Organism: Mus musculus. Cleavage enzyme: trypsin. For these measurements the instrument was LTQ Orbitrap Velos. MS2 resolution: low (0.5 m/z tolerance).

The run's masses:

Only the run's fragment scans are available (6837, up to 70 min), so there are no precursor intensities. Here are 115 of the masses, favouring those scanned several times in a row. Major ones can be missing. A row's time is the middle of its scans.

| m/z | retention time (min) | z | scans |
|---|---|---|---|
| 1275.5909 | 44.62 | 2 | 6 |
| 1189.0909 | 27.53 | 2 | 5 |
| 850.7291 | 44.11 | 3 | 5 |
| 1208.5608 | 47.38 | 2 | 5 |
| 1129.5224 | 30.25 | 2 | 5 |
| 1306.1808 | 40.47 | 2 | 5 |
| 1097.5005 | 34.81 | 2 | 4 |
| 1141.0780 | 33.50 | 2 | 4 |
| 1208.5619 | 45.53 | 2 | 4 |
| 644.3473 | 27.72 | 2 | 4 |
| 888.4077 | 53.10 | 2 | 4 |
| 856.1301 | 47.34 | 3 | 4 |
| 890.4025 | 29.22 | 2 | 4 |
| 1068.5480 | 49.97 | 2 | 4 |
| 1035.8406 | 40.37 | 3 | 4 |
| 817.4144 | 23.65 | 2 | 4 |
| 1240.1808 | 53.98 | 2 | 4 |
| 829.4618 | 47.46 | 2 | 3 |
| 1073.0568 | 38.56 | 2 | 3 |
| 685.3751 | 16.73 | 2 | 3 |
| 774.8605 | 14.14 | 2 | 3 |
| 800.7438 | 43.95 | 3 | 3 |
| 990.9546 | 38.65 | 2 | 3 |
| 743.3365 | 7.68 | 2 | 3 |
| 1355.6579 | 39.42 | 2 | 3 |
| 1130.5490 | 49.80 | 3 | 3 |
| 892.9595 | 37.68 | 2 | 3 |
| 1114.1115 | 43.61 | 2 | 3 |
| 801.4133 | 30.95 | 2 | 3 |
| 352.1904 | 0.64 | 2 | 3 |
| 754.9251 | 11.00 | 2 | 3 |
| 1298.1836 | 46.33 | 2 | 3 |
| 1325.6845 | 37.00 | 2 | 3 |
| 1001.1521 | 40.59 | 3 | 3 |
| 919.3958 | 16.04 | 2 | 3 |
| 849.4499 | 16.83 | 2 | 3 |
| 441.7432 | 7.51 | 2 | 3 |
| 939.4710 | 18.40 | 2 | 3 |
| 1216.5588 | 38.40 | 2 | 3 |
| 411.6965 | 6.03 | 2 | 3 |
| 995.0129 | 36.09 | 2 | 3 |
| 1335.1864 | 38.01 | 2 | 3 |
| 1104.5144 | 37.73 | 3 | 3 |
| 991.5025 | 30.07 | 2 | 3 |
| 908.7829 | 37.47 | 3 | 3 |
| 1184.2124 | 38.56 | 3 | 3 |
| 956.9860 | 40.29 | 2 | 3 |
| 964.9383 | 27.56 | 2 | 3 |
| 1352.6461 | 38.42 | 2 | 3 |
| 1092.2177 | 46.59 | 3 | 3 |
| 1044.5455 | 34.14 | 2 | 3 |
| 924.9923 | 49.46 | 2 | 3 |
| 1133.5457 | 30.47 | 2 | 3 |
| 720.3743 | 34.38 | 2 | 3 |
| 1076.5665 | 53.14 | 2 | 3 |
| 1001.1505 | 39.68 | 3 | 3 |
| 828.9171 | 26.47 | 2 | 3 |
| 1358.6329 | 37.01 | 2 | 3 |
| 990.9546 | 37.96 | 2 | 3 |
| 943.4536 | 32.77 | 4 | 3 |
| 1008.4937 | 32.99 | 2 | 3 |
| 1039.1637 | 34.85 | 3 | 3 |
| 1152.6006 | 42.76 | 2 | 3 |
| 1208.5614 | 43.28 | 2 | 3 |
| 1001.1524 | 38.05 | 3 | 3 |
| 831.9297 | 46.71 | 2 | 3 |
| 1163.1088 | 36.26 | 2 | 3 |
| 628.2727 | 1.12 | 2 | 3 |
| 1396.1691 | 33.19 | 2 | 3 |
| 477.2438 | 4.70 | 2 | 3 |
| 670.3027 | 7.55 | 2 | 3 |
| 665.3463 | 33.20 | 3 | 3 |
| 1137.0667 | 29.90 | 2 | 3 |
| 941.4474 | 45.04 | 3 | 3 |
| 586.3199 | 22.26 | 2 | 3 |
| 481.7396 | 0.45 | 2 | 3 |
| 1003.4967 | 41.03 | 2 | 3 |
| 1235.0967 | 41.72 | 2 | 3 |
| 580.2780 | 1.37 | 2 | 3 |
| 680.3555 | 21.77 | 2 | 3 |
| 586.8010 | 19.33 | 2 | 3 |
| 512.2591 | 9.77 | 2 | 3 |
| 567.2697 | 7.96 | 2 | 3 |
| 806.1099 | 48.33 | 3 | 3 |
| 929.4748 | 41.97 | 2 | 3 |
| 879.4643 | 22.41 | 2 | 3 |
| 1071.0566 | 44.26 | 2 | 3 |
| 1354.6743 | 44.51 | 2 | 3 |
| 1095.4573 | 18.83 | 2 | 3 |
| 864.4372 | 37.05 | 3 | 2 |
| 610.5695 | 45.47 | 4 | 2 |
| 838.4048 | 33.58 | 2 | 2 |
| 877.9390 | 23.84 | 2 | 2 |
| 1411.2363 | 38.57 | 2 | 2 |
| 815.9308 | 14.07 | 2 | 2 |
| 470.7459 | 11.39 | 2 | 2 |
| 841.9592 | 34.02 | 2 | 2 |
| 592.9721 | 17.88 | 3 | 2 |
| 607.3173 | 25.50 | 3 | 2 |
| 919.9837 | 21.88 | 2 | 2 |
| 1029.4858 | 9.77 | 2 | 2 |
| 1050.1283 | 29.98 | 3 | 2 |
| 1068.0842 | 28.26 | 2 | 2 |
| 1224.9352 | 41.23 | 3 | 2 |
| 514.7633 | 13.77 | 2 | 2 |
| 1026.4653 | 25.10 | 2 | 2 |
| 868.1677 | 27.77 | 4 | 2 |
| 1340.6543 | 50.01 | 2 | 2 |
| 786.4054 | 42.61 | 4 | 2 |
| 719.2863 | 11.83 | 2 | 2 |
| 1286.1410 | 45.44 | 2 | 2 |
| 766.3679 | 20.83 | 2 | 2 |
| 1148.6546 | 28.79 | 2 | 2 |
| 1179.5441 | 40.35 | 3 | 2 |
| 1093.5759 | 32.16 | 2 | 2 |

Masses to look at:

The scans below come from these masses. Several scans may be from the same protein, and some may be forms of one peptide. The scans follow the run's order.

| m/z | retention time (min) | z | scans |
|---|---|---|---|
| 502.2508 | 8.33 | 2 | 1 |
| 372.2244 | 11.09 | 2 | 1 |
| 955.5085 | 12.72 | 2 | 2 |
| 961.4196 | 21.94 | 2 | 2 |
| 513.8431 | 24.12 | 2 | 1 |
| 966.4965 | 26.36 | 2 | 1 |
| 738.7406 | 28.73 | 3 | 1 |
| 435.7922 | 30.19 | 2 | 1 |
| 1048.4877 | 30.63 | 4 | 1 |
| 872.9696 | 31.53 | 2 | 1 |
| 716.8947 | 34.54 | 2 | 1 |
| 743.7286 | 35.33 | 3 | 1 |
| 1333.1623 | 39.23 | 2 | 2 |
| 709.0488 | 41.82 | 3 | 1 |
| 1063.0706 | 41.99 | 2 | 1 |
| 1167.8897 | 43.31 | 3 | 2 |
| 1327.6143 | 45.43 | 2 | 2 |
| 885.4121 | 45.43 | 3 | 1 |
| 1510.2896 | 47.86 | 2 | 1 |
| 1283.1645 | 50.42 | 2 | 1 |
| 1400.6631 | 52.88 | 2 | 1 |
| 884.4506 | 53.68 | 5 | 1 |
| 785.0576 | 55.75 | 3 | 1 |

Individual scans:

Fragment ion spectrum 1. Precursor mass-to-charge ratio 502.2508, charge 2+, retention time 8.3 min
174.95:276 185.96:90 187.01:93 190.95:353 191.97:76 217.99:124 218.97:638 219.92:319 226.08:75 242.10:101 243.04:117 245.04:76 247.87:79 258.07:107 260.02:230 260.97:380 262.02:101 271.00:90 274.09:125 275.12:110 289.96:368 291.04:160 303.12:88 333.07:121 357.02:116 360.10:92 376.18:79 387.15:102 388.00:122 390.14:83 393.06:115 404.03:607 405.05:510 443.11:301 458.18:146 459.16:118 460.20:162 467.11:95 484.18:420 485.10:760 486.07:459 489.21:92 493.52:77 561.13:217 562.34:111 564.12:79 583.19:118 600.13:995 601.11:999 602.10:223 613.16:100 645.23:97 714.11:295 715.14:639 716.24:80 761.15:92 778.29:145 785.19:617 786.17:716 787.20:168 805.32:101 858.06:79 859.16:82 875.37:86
Candidate: FAANPNQNK
Estimated confidence: tentative
Peak annotations:
y5: 600.13
b2: 218.97
y7: 785.19
b4: 404.03
y2: 260.97
b3: 289.96
a2: 190.95
y6: 714.11
y7²⁺: 393.06
a4: 376.18

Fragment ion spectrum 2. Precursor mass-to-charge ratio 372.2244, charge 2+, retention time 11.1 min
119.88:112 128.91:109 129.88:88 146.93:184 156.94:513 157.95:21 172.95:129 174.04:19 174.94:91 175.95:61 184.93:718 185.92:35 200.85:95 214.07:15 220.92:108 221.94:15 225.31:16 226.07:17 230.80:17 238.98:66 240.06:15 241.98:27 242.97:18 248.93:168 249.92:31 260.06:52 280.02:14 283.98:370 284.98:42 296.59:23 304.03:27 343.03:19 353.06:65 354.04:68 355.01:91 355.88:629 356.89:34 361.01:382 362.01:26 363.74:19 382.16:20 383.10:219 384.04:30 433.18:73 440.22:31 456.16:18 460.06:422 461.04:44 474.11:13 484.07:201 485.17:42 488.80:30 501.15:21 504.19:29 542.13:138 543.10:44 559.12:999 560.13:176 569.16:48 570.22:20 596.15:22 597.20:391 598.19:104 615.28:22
Candidate: AIVVGER
Estimated confidence: good
Peak annotations:
y5: 559.12
b2: 184.93
a2 or y1-H2O: 156.94
y4: 460.06
y3: 361.01
b3: 283.98
b4: 383.10
y5 iso1: 560.13
y5-NH3: 542.13
y1: 174.94
b6: 569.16
y5-NH3 iso1: 543.10
y4 iso1: 461.04
b5: 440.22
b4 iso1: 384.04
y2: 304.03
y3 iso1: 362.01
b6 iso1: 570.22

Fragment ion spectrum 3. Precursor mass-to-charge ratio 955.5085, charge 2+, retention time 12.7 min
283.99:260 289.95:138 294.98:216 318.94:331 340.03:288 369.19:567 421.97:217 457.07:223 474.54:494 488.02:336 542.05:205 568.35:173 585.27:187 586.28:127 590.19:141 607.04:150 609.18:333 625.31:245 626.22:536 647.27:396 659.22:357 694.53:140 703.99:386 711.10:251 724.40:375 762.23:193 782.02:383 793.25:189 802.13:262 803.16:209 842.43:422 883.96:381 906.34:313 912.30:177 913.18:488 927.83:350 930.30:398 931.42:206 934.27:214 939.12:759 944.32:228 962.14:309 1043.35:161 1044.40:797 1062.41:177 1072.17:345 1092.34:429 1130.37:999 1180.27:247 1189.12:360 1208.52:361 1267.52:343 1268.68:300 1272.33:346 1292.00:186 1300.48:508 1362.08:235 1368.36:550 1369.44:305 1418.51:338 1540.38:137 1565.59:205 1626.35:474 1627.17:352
Candidate: EKGNLTHSLQVTQQQAK
Estimated confidence: good
Peak annotations:
y10: 1130.37
y12: 1368.36
b6-NH3: 626.22
y8: 930.30
y11: 1267.52
b13-H2O: 1418.51
y12 iso1: 1369.44
y11 iso1: 1268.68
y7: 802.13
b6-H2O or y11-H2O²⁺: 625.31
y8 iso1: 931.42
b5: 542.05
b7-H2O: 762.23
y8-H2O: 912.30
y9: 1043.35

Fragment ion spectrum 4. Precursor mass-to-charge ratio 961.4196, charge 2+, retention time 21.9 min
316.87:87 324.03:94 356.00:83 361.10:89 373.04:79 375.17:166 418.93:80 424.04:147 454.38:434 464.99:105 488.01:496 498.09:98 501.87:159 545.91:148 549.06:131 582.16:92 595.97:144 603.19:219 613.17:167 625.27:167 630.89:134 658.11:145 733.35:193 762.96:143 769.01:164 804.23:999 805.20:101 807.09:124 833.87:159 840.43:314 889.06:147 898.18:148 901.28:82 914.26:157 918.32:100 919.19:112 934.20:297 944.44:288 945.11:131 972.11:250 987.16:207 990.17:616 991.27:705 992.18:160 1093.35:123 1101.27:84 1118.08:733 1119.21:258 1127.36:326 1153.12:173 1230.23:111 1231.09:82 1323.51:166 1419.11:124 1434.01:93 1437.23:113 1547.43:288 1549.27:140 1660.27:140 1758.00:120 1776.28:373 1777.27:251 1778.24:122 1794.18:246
Candidate: (+42.01)-MDQEEEKGEGGSDLLDK
Estimated confidence: good
Other possibilities: MDQEEEK(+42.01)GEGGSDLLDK, speculative
Localization is not certain.
Peak annotations, assuming the first:
y8: 804.23
b9 or y11: 1118.08
y10: 990.17
y4: 488.01
b14: 1547.43
b8-NH3: 972.11
y5: 603.19
y3: 375.17
b7-H2O: 914.26
b4: 545.91
b5-NH3: 658.11
y8 iso1: 805.20

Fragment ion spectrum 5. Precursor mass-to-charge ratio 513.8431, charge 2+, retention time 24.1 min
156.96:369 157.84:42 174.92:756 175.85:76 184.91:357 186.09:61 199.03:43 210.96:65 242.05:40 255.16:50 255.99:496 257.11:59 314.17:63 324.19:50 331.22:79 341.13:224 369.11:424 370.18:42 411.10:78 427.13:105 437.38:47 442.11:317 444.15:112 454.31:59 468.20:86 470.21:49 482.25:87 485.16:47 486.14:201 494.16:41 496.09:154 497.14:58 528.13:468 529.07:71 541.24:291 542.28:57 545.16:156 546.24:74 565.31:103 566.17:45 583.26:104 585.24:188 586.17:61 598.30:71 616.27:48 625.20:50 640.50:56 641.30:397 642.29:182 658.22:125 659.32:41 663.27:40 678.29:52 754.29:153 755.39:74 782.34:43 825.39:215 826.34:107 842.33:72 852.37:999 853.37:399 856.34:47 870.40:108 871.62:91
Candidate: ALAILTLRR
Estimated confidence: firm
Peak annotations:
b8: 852.37
y1: 174.92
b3: 255.99
y4-NH3: 528.13
b4: 369.11
b8 iso1: 853.37
a2: 156.96
b2: 184.91
a4: 341.13
y7-NH3: 825.39
y4: 545.16
y6-NH3: 754.29
y5: 658.22
y3: 444.15
y7-NH3 iso1: 826.34
y3-NH3: 427.13
b6: 583.26
b5: 482.25
y4 iso1: 546.24
y6-NH3 iso1: 755.39
y7: 842.33
y4-NH3 iso1: 529.07
b7-H2O: 678.29
b4 iso1: 370.18
y5 iso1: 659.32

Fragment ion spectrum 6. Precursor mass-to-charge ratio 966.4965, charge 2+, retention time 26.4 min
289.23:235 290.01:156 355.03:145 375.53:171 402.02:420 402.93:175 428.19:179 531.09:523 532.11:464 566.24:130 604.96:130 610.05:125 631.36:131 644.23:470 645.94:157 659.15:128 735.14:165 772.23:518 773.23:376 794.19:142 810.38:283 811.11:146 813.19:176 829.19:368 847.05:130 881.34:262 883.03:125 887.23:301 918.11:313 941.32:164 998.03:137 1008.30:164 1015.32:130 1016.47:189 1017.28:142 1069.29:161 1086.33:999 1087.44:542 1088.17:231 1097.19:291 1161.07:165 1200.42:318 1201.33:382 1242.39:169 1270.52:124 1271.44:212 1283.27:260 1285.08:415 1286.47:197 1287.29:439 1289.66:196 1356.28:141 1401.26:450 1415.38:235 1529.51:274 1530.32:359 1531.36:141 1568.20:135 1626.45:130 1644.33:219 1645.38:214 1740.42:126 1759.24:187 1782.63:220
Candidate: MSALNESLAQDKLELNR
Estimated confidence: firm
Peak annotations:
y9: 1086.33
y9 iso1: 1087.44
y4: 531.09
y6: 772.23
y5: 644.23
y3: 402.02
y7: 887.23
y13: 1529.51
y12: 1415.38
y16-H2O: 1782.63
b12-NH3: 1271.44
y11: 1286.47
b4: 402.93
y9-NH3: 1069.29
b6: 645.94
y8: 1015.32

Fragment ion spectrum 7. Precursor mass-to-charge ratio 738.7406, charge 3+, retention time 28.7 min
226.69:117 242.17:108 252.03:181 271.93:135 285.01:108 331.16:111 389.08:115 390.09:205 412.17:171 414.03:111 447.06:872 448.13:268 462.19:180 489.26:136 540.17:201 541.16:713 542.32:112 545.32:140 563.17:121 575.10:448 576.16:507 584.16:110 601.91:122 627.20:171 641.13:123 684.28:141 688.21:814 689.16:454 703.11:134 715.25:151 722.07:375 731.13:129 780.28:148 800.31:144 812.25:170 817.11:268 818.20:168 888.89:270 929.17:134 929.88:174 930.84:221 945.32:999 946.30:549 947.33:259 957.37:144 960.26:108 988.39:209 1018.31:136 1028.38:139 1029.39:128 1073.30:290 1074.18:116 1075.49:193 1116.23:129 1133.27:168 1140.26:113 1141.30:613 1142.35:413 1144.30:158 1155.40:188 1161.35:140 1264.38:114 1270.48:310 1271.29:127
Candidate: LLKGESSLEALKQELQGSQR
Estimated confidence: firm
Peak annotations:
y8: 945.32
y4: 447.06
y6: 688.21
b5: 541.16
y8 iso1: 946.30
y6 iso1: 689.16
y5: 575.10
y9: 1073.30
y4 iso1: 448.13
y17²⁺: 930.84
y3: 390.09
b4: 412.17
b7: 715.25
a8 or y7-NH3: 800.31
b9: 957.37
b10: 1028.38
y9 iso1: 1074.18
b5 iso1: 542.32
y2-H2O: 285.01

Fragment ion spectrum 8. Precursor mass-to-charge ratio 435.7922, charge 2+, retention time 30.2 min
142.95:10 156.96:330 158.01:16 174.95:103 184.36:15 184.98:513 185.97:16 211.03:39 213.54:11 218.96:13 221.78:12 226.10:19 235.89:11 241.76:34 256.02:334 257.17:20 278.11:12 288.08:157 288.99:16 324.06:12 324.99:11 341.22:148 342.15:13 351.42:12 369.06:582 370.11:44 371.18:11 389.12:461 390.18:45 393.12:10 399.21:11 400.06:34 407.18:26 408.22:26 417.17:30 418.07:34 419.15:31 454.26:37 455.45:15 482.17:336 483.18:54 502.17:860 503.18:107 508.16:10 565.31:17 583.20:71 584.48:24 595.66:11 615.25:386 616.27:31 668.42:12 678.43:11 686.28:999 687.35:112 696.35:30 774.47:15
Compared with scan 5, the neutral mass is about 156.10 Da lighter. Shared peaks include that scan's b2, b3, b4, b5, b6 and y1. Shifted by that mass: scan 5's b8 to 696.35 (b7 here), y3 to 288.08 (y2 here), y4 to 389.12 (y3 here), y5 to 502.17 (y4 here), y7 to 686.28 (y6 here).
Candidate: ALAILTLR
Estimated confidence: firm
Peak annotations:
y6: 686.28
y4: 502.17
b4: 369.06
b2: 184.98
y3: 389.12
y5: 615.25
b5: 482.17
b3: 256.02
a2: 156.96
y2: 288.08
y6 iso1: 687.35
y4 iso1: 503.18
y1: 174.95
b6: 583.20
b5 iso1: 483.18
y3 iso1: 390.18
b4 iso1: 370.11
a5: 454.26
y7²⁺: 400.06
y5 iso1: 616.27
b7: 696.35

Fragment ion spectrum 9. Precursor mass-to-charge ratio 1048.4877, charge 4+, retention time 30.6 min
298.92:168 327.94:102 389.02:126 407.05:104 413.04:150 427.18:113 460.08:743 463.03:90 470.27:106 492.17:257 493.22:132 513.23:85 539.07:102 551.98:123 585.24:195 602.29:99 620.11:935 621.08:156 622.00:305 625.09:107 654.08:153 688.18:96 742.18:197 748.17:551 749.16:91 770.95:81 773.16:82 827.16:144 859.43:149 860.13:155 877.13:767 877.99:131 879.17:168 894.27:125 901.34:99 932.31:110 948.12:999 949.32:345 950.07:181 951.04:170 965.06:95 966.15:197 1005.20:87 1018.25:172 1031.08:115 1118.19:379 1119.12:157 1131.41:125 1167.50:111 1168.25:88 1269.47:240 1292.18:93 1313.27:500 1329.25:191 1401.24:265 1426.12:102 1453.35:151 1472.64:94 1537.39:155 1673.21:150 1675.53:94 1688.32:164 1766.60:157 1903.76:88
Candidate: QAVPLIGSQANSEDRHLVDQMPDSSDNPAGLAEQC(+57.02)PGMR
Estimated confidence: good
Peak annotations:
y8: 948.12
y5: 620.11
y7: 877.13
y4: 460.08
y6: 748.17
y24²⁺: 1313.27
y10: 1118.19
b6: 622.00
y26³⁺: 966.15
b3: 298.92
y10 iso1: 1119.12
y5 iso1: 621.08
b29²⁺: 1537.39
y7-NH3: 860.13
b27²⁺: 1453.35
y7 iso1: 877.99
b9: 894.27
y6 iso1: 749.16

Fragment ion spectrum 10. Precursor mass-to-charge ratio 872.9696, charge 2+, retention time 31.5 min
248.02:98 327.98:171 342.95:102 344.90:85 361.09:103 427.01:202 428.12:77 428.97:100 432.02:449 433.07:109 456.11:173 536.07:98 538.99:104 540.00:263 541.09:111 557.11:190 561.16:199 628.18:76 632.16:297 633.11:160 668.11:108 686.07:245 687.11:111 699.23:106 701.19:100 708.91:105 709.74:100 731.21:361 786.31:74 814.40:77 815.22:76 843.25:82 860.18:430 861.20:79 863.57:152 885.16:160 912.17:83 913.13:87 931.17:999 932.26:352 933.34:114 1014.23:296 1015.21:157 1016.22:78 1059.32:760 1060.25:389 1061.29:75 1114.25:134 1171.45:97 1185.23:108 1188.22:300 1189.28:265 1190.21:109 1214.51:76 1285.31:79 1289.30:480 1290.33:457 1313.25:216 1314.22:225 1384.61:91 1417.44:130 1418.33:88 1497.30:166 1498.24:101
Candidate: DVLQTEKAEVAEALTK
Estimated confidence: firm
Peak annotations:
y9: 931.17
y10: 1059.32
y12: 1289.30
y12 iso1: 1290.33
y4: 432.02
y8: 860.18
y10 iso1: 1060.25
y7: 731.21
y9 iso1: 932.26
y11: 1188.22
y6: 632.16
b9: 1014.23
y11 iso1: 1189.28
b5-NH3: 540.00
b6: 686.07
b12: 1313.25
y5: 561.16
b5: 557.11
b4: 456.11
b3: 327.98
y6 iso1: 633.11
b8: 885.16
b9 iso1: 1015.21
parent-H2O²⁺: 863.57
y13: 1417.44
b5-NH3 iso1: 541.09
b6 iso1: 687.11
y4 iso1: 433.07
b6-H2O: 668.11
b5-H2O: 538.99
y3: 361.09
y3-H2O: 342.95
y2: 248.02
y11-NH3: 1171.45
b13: 1384.61
y13 iso1: 1418.33
y8-NH3: 843.25
a12: 1285.31
y8 iso1: 861.20
b7: 814.40
a7: 786.31

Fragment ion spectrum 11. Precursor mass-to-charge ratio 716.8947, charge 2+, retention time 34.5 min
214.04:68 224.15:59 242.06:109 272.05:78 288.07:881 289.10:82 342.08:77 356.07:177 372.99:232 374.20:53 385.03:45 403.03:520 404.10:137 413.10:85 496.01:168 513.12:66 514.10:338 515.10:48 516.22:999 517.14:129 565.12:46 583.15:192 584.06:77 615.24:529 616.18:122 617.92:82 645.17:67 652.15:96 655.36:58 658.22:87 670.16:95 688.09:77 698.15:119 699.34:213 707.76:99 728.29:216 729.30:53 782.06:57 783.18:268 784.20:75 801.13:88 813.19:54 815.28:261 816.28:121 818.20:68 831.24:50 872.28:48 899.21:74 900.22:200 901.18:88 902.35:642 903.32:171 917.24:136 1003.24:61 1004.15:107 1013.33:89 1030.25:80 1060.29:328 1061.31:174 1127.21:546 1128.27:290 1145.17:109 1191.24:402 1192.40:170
Candidate: QLMGTSSLVLDLR
Estimated confidence: firm
Peak annotations:
y4: 516.22
y2: 288.07
y8: 902.35
y5: 615.24
y3: 403.03
b5-NH3: 514.10
y10: 1060.29
y7: 815.28
b3: 372.99
y6: 728.29
b9-NH3: 900.22
b3-NH3: 356.07
y10 iso1: 1061.31
y8 iso1: 903.32
y3 iso1: 404.10
b9: 917.24
y4 iso1: 517.14
y5 iso1: 616.18
y7 iso1: 816.28
b2: 242.06
parent-H2O²⁺: 707.76
b10-NH3: 1013.33
b9-NH3 iso1: 901.18
b8-NH3: 801.13
b4-NH3: 413.10
b10: 1030.25
b7-NH3: 688.09
b9-H2O: 899.21
a2: 214.04
b8: 818.20
b5-H2O: 513.12
y9: 1003.24
y6 iso1: 729.30
b5-NH3 iso1: 515.10
y3-H2O: 385.03

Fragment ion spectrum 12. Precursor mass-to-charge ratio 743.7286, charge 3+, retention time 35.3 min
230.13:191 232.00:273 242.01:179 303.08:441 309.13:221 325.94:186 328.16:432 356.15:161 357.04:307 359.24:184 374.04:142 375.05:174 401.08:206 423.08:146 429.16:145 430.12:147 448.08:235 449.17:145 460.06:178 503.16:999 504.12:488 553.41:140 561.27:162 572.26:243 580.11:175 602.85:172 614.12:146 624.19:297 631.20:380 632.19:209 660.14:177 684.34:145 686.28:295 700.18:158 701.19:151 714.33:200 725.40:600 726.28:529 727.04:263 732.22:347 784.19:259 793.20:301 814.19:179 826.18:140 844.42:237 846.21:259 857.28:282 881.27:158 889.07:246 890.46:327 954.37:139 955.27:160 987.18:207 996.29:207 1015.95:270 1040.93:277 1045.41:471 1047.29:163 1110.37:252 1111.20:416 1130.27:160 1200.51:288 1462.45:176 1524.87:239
Compared with scan 10, this peptide measures about 484.24 Da heavier. The peaks in common include scan 10's b3, b6 and b7. Shifted by that mass: that scan's y2 to 732.22 (y7 here), y5 to 1045.41 (y10 here).
Candidate: DVLQTEKAEVAEALTKAEAGR
Estimated confidence: firm
Peak annotations:
y5: 503.16
y10: 1045.41
y3: 303.08
b3: 328.16
y6: 631.20
y7: 732.22
b17-H2O²⁺: 890.46
b6: 686.28
y2: 232.00
y6 iso1: 632.19
y7-H2O: 714.33
b7: 814.19

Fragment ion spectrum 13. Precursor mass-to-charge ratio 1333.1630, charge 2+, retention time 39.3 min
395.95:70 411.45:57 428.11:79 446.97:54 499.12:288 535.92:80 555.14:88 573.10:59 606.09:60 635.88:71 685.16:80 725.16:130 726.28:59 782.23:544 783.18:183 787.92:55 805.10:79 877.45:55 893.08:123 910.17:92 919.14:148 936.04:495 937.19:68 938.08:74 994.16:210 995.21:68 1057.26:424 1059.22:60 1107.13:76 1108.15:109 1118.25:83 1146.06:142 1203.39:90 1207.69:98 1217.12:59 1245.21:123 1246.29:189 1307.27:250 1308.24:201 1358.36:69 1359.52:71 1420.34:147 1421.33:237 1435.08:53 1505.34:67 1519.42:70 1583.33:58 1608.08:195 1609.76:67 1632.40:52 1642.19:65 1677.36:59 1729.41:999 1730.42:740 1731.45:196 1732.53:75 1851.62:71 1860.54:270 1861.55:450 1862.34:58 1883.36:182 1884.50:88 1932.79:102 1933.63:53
Candidate: HNPGGPSSAMPLVLSYFQGPEAGPVR
Estimated confidence: firm
Peak annotations:
y8: 782.23
b10: 936.04
y10: 1057.26
y5: 499.12
y17: 1860.54
y12: 1307.27
y12 iso1: 1308.24
y8 iso1: 783.18
b10-NH3: 919.14
y13: 1420.34
b12: 1146.06
y7: 725.16
y9-NH3: 893.08
b13: 1245.21
y24²⁺: 1207.69
y9: 910.17
y11-NH3: 1203.39
a12: 1118.25
y4: 428.11
b9: 805.10
b14 iso1: 1359.52
y14: 1519.42
b14: 1358.36
b10 iso1: 937.19
y7 iso1: 726.28
b9-NH3: 787.92
y15: 1632.40

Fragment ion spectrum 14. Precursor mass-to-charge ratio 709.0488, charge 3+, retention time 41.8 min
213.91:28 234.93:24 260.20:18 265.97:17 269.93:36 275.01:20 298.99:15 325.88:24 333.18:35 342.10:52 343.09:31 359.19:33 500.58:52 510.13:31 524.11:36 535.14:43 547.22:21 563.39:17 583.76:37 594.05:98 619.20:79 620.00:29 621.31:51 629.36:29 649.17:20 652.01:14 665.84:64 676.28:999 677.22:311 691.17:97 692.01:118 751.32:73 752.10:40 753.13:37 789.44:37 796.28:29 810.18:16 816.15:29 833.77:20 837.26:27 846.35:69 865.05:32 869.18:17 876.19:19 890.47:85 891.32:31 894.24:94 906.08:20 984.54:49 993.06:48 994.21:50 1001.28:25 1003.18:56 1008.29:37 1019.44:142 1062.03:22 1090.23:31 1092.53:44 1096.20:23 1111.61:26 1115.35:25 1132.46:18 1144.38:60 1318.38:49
Candidate: FDRFADAAVLETLGPYVLK
Estimated confidence: firm
Peak annotations:
y6: 676.28
y6 iso1: 677.22
y9: 1019.44
b8: 894.24
y8: 890.47
y3-NH3: 342.10
y7: 789.44
y3: 359.19
y9²⁺: 510.13
y8 iso1: 891.32
a2: 234.93
y10: 1132.46

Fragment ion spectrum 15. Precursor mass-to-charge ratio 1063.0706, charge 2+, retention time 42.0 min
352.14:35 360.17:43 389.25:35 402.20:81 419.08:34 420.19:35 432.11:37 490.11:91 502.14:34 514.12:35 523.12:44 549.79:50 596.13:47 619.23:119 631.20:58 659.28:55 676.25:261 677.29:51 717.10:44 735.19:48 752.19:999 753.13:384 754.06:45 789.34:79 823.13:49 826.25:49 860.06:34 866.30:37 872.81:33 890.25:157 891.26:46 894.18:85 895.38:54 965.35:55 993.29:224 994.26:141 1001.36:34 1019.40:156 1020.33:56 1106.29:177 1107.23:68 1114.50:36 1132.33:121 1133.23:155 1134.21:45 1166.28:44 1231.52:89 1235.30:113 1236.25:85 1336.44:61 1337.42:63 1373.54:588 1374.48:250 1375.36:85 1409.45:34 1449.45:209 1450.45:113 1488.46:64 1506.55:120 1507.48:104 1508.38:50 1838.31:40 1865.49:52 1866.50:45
Same neutral mass as scan 14, at another charge and at about the same time. Shared peaks include scan 14's b8, y6, y7, y8, y9 and y10.
Candidate: FDRFADAAVLETLGPYVLK
Estimated confidence: firm
Peak annotations:
b6: 752.19
y13: 1373.54
b6 iso1: 753.13
y6: 676.25
y13 iso1: 1374.48
b9: 993.29
b13: 1449.45
b10: 1106.29
y8: 890.25
y9: 1019.40
b9 iso1: 994.26
y10: 1132.33
b14: 1506.55
y5: 619.23
b11: 1235.30
b13 iso1: 1450.45
b14 iso1: 1507.48
y11: 1231.52
b11 iso1: 1236.25
b8: 894.18
b3-NH3: 402.20
y7: 789.34
b10 iso1: 1107.23
b12 iso1: 1337.42
b12: 1336.44
y9 iso1: 1020.33
a9: 965.35
y6-NH3: 659.28
b8 iso1: 895.38
y6 iso1: 677.29
b7: 823.13
b6-NH3: 735.19
y8 iso1: 891.26
a8: 866.30
y10-H2O: 1114.50
b3: 419.08
y9-H2O: 1001.36

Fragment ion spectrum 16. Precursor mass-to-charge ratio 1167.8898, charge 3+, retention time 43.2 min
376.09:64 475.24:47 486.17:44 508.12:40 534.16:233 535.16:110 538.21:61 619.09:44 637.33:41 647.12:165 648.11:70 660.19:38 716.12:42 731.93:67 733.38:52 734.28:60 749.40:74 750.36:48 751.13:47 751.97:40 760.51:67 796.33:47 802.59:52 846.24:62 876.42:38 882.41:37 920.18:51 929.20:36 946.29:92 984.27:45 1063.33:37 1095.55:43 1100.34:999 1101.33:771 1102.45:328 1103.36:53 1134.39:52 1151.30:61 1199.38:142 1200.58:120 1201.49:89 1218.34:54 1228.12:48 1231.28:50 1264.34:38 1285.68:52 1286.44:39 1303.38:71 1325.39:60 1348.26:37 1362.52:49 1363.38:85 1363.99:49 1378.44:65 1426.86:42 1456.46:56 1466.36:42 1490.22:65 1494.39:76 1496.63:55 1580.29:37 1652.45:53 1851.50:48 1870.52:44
Candidate: LVYVC(+57.02)DPVMGDKWN(+0.98)GEGSMYVPQDLLPVYR
Estimated confidence: fair
Other possibilities: LVYVC(+57.02)DPVMGDKWNGEGSMYVPQ(+0.98)DLLPVYR, speculative
Localization is not certain.
Peak annotations, assuming the first:
y9: 1100.34
y9 iso1: 1101.33
y4: 534.16
y5: 647.12
y10: 1199.38
y4 iso1: 535.16
b8: 946.29
y5 iso1: 648.11
y6: 760.51
b3: 376.09
b10: 1134.39
b4: 475.24

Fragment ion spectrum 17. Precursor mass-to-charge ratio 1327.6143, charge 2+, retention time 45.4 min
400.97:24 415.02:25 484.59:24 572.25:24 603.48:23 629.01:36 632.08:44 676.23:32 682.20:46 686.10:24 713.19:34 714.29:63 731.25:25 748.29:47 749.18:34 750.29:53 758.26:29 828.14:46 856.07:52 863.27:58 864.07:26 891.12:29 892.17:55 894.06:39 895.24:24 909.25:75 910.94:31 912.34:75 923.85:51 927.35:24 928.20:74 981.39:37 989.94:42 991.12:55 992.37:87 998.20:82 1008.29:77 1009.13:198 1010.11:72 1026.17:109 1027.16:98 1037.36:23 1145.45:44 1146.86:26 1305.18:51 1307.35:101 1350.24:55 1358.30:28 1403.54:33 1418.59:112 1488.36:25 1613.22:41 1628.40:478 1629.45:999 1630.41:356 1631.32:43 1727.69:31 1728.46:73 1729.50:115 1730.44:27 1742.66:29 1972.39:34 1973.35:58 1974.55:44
Candidate: YNPGSYSSAVPLLC(+57.02)SYFFEAEPR
Estimated confidence: good
Peak annotations:
y13: 1628.40
b10-NH3: 1009.13
y11: 1418.59
b10: 1026.17
a10: 998.20
b10-H2O: 1008.29
b9-H2O: 909.25
b10-NH3 iso1: 1010.11
b8: 856.07
y10: 1305.18
y6: 748.29
b6: 682.20
a8: 828.14
y9: 1145.45
y14: 1727.69
b16-NH3: 1742.66
b4-NH3: 415.02
y3: 400.97
b9: 927.35

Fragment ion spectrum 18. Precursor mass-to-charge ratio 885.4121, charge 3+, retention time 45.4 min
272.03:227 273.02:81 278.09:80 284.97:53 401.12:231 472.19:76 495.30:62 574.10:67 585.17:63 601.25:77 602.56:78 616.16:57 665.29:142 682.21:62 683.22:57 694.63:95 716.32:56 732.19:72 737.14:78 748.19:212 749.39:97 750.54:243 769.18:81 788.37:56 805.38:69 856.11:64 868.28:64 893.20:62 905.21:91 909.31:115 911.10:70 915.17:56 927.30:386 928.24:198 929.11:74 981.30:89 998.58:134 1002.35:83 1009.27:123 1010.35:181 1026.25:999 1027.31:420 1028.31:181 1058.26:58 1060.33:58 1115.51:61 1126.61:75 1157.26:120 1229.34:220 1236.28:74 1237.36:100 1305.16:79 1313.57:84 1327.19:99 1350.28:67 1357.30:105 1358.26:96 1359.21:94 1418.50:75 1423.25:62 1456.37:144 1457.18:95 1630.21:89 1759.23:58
The same neutral mass as scan 17, at another charge and at about the same time. The peaks in common include scan 17's b6, b9, b10, y3, y6 and y11.
Candidate: YNPGSYSSAVPLLC(+57.02)SYFFEAEPR
Estimated confidence: firm
Peak annotations:
b10: 1026.25
b9: 927.30
y3: 401.12
y2: 272.03
y6: 748.19
b9 iso1: 928.24
b10-NH3: 1009.27
b9-H2O: 909.31
y6 iso1: 749.39
b7: 769.18
b2: 278.09
y5: 601.25
y4: 472.19
y11: 1418.50
b6: 682.21
y8: 1058.26

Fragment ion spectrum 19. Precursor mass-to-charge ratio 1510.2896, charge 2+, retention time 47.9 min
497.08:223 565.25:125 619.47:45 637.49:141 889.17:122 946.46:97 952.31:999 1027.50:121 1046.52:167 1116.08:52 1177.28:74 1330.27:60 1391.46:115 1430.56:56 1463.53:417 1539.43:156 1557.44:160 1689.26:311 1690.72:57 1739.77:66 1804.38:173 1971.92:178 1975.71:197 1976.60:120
Candidate: SHEILGISDPQTLAQVLTAGVQSSLSDPR
Estimated confidence: good
Peak annotations:
b9: 952.31
y15: 1557.44
y15-H2O: 1539.43
y8: 889.17
b13: 1391.46
b11: 1177.28
y13: 1330.27
y11: 1116.08

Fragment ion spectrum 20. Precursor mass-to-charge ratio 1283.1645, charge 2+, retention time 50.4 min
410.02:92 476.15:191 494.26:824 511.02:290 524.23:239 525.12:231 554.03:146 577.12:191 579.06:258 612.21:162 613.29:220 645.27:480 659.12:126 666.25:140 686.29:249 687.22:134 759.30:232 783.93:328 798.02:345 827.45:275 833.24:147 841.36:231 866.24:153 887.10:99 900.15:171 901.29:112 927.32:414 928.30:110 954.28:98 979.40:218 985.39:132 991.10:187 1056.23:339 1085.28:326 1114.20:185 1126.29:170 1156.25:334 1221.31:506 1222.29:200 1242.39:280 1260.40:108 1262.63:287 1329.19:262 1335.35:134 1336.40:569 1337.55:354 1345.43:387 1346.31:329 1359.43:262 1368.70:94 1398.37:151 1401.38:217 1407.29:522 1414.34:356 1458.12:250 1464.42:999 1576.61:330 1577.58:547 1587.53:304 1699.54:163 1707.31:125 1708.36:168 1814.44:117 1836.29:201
Candidate: VTSEGALAEMLGADLQILSGDPHLK
Estimated confidence: good
Peak annotations:
y4: 494.26
b14: 1345.43
y15: 1576.61
b14 iso1: 1346.31
y9: 979.40
y4-H2O: 476.15
b17: 1699.54
y8: 866.24
y6: 666.25
y12: 1335.35
y18²⁺: 954.28

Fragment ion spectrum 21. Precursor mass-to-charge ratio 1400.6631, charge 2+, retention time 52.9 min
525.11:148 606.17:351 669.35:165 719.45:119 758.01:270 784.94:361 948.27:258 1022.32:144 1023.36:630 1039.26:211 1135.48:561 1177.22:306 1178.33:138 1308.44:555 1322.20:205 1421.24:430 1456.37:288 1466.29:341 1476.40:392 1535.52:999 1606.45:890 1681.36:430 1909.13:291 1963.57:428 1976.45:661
Candidate: ILLDNYC(+57.02)FPENLMGMQAAIEQAMK
Estimated confidence: good
Peak annotations:
y14: 1535.52
y12: 1308.44
y13: 1421.24
y5: 606.17
y11: 1177.22
b8: 1039.26
b8-NH3: 1022.32
y11 iso1: 1178.33
y6: 719.45

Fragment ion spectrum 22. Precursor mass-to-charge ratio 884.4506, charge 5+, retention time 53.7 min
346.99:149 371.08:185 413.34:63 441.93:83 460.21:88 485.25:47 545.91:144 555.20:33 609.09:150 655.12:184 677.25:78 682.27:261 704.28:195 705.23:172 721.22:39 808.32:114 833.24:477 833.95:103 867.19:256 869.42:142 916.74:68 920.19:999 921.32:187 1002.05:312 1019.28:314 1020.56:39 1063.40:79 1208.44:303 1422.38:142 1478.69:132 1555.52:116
Candidate: LQEALQDYYTLVDRVPGLLHHLASMDYSAVVSEEDLVTK
Estimated confidence: tentative
Peak annotations:
y8: 920.19
y7: 833.24
y9: 1019.28
b10-NH3: 1208.44
y6: 704.28
y8 iso1: 921.32
b3: 371.08
a6: 655.12
y3: 346.99
y13-NH3: 1422.38
y4: 460.21
b4: 441.93
b5: 555.20

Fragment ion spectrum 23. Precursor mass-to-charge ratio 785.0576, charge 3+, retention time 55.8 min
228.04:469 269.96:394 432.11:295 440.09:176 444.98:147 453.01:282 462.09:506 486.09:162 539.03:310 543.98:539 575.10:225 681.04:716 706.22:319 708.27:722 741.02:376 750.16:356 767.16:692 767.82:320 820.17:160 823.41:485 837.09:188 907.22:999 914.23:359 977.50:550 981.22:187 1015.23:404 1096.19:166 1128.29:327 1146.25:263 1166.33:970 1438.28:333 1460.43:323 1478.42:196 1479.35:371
Candidate: no peptide assigned

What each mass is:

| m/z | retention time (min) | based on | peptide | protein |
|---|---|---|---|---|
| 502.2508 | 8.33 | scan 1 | FAANPNQNK (only a guess) | Elavl1, if the peptide is right |
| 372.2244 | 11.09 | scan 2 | AIVVGER | Rbp3 |
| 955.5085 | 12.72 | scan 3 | EKGNLTHSLQVTQQQAK | Crocc |
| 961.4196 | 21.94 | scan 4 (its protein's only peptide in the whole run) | (+42.01)-MDQEEEKGEGGSDLLDK (site uncertain) | Pcp2 (rests on one peptide) |
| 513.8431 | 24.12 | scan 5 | ALAILTLRR | Rbp3 |
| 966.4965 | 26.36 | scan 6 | MSALNESLAQDKLELNR | Crocc |
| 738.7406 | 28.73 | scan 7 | LLKGESSLEALKQELQGSQR | Crocc |
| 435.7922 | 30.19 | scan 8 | ALAILTLR | Rbp3 |
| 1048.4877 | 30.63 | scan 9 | QAVPLIGSQANSEDRHLVDQMPDSSDNPAGLAEQC(+57.02)PGMR | Cdkn1b |
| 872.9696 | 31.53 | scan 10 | DVLQTEKAEVAEALTK | Crocc |
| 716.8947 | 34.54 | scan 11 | QLMGTSSLVLDLR | Rbp3 |
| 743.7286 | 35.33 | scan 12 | DVLQTEKAEVAEALTKAEAGR | Crocc |
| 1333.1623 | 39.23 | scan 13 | HNPGGPSSAMPLVLSYFQGPEAGPVR | Rbp3 |
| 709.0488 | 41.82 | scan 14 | FDRFADAAVLETLGPYVLK | Rbp3 |
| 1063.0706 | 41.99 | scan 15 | FDRFADAAVLETLGPYVLK | Rbp3 |
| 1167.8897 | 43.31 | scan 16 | LVYVC(+57.02)DPVMGDKWN(+0.98)GEGSMYVPQDLLPVYR (site uncertain) | Pdxk |
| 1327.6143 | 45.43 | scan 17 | YNPGSYSSAVPLLC(+57.02)SYFFEAEPR | Rbp3 |
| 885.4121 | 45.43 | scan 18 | YNPGSYSSAVPLLC(+57.02)SYFFEAEPR | Rbp3 |
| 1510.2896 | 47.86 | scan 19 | SHEILGISDPQTLAQVLTAGVQSSLSDPR | Rbp3 |
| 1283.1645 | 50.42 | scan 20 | VTSEGALAEMLGADLQILSGDPHLK | Rbp3 |
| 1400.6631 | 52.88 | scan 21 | ILLDNYC(+57.02)FPENLMGMQAAIEQAMK | Rbp3 |
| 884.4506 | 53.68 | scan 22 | LQEALQDYYTLVDRVPGLLHHLASMDYSAVVSEEDLVTK (uncertain) | Rbp3, if the peptide is right |
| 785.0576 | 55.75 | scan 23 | not assigned | - |

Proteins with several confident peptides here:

- Scans 2, 5, 8, 11, 13, 14, 15, 17, 18, 19, 20 and 21: 10 peptides of Retinol-binding protein 3 (Rbp3, P49194). These scans cover residues 34-86, 158-170, 252-258, 316-324, 442-460, 478-503, 782-804 and 973-997 of its 1234 residues. Scan 22 may belong here too.
- Scans 3, 6, 7, 10 and 12: 5 peptides of Rootletin (Crocc, Q8CJ40). These scans cover residues 605-621, 698-718, 742-758 and 1332-1351 of its 2009 residues.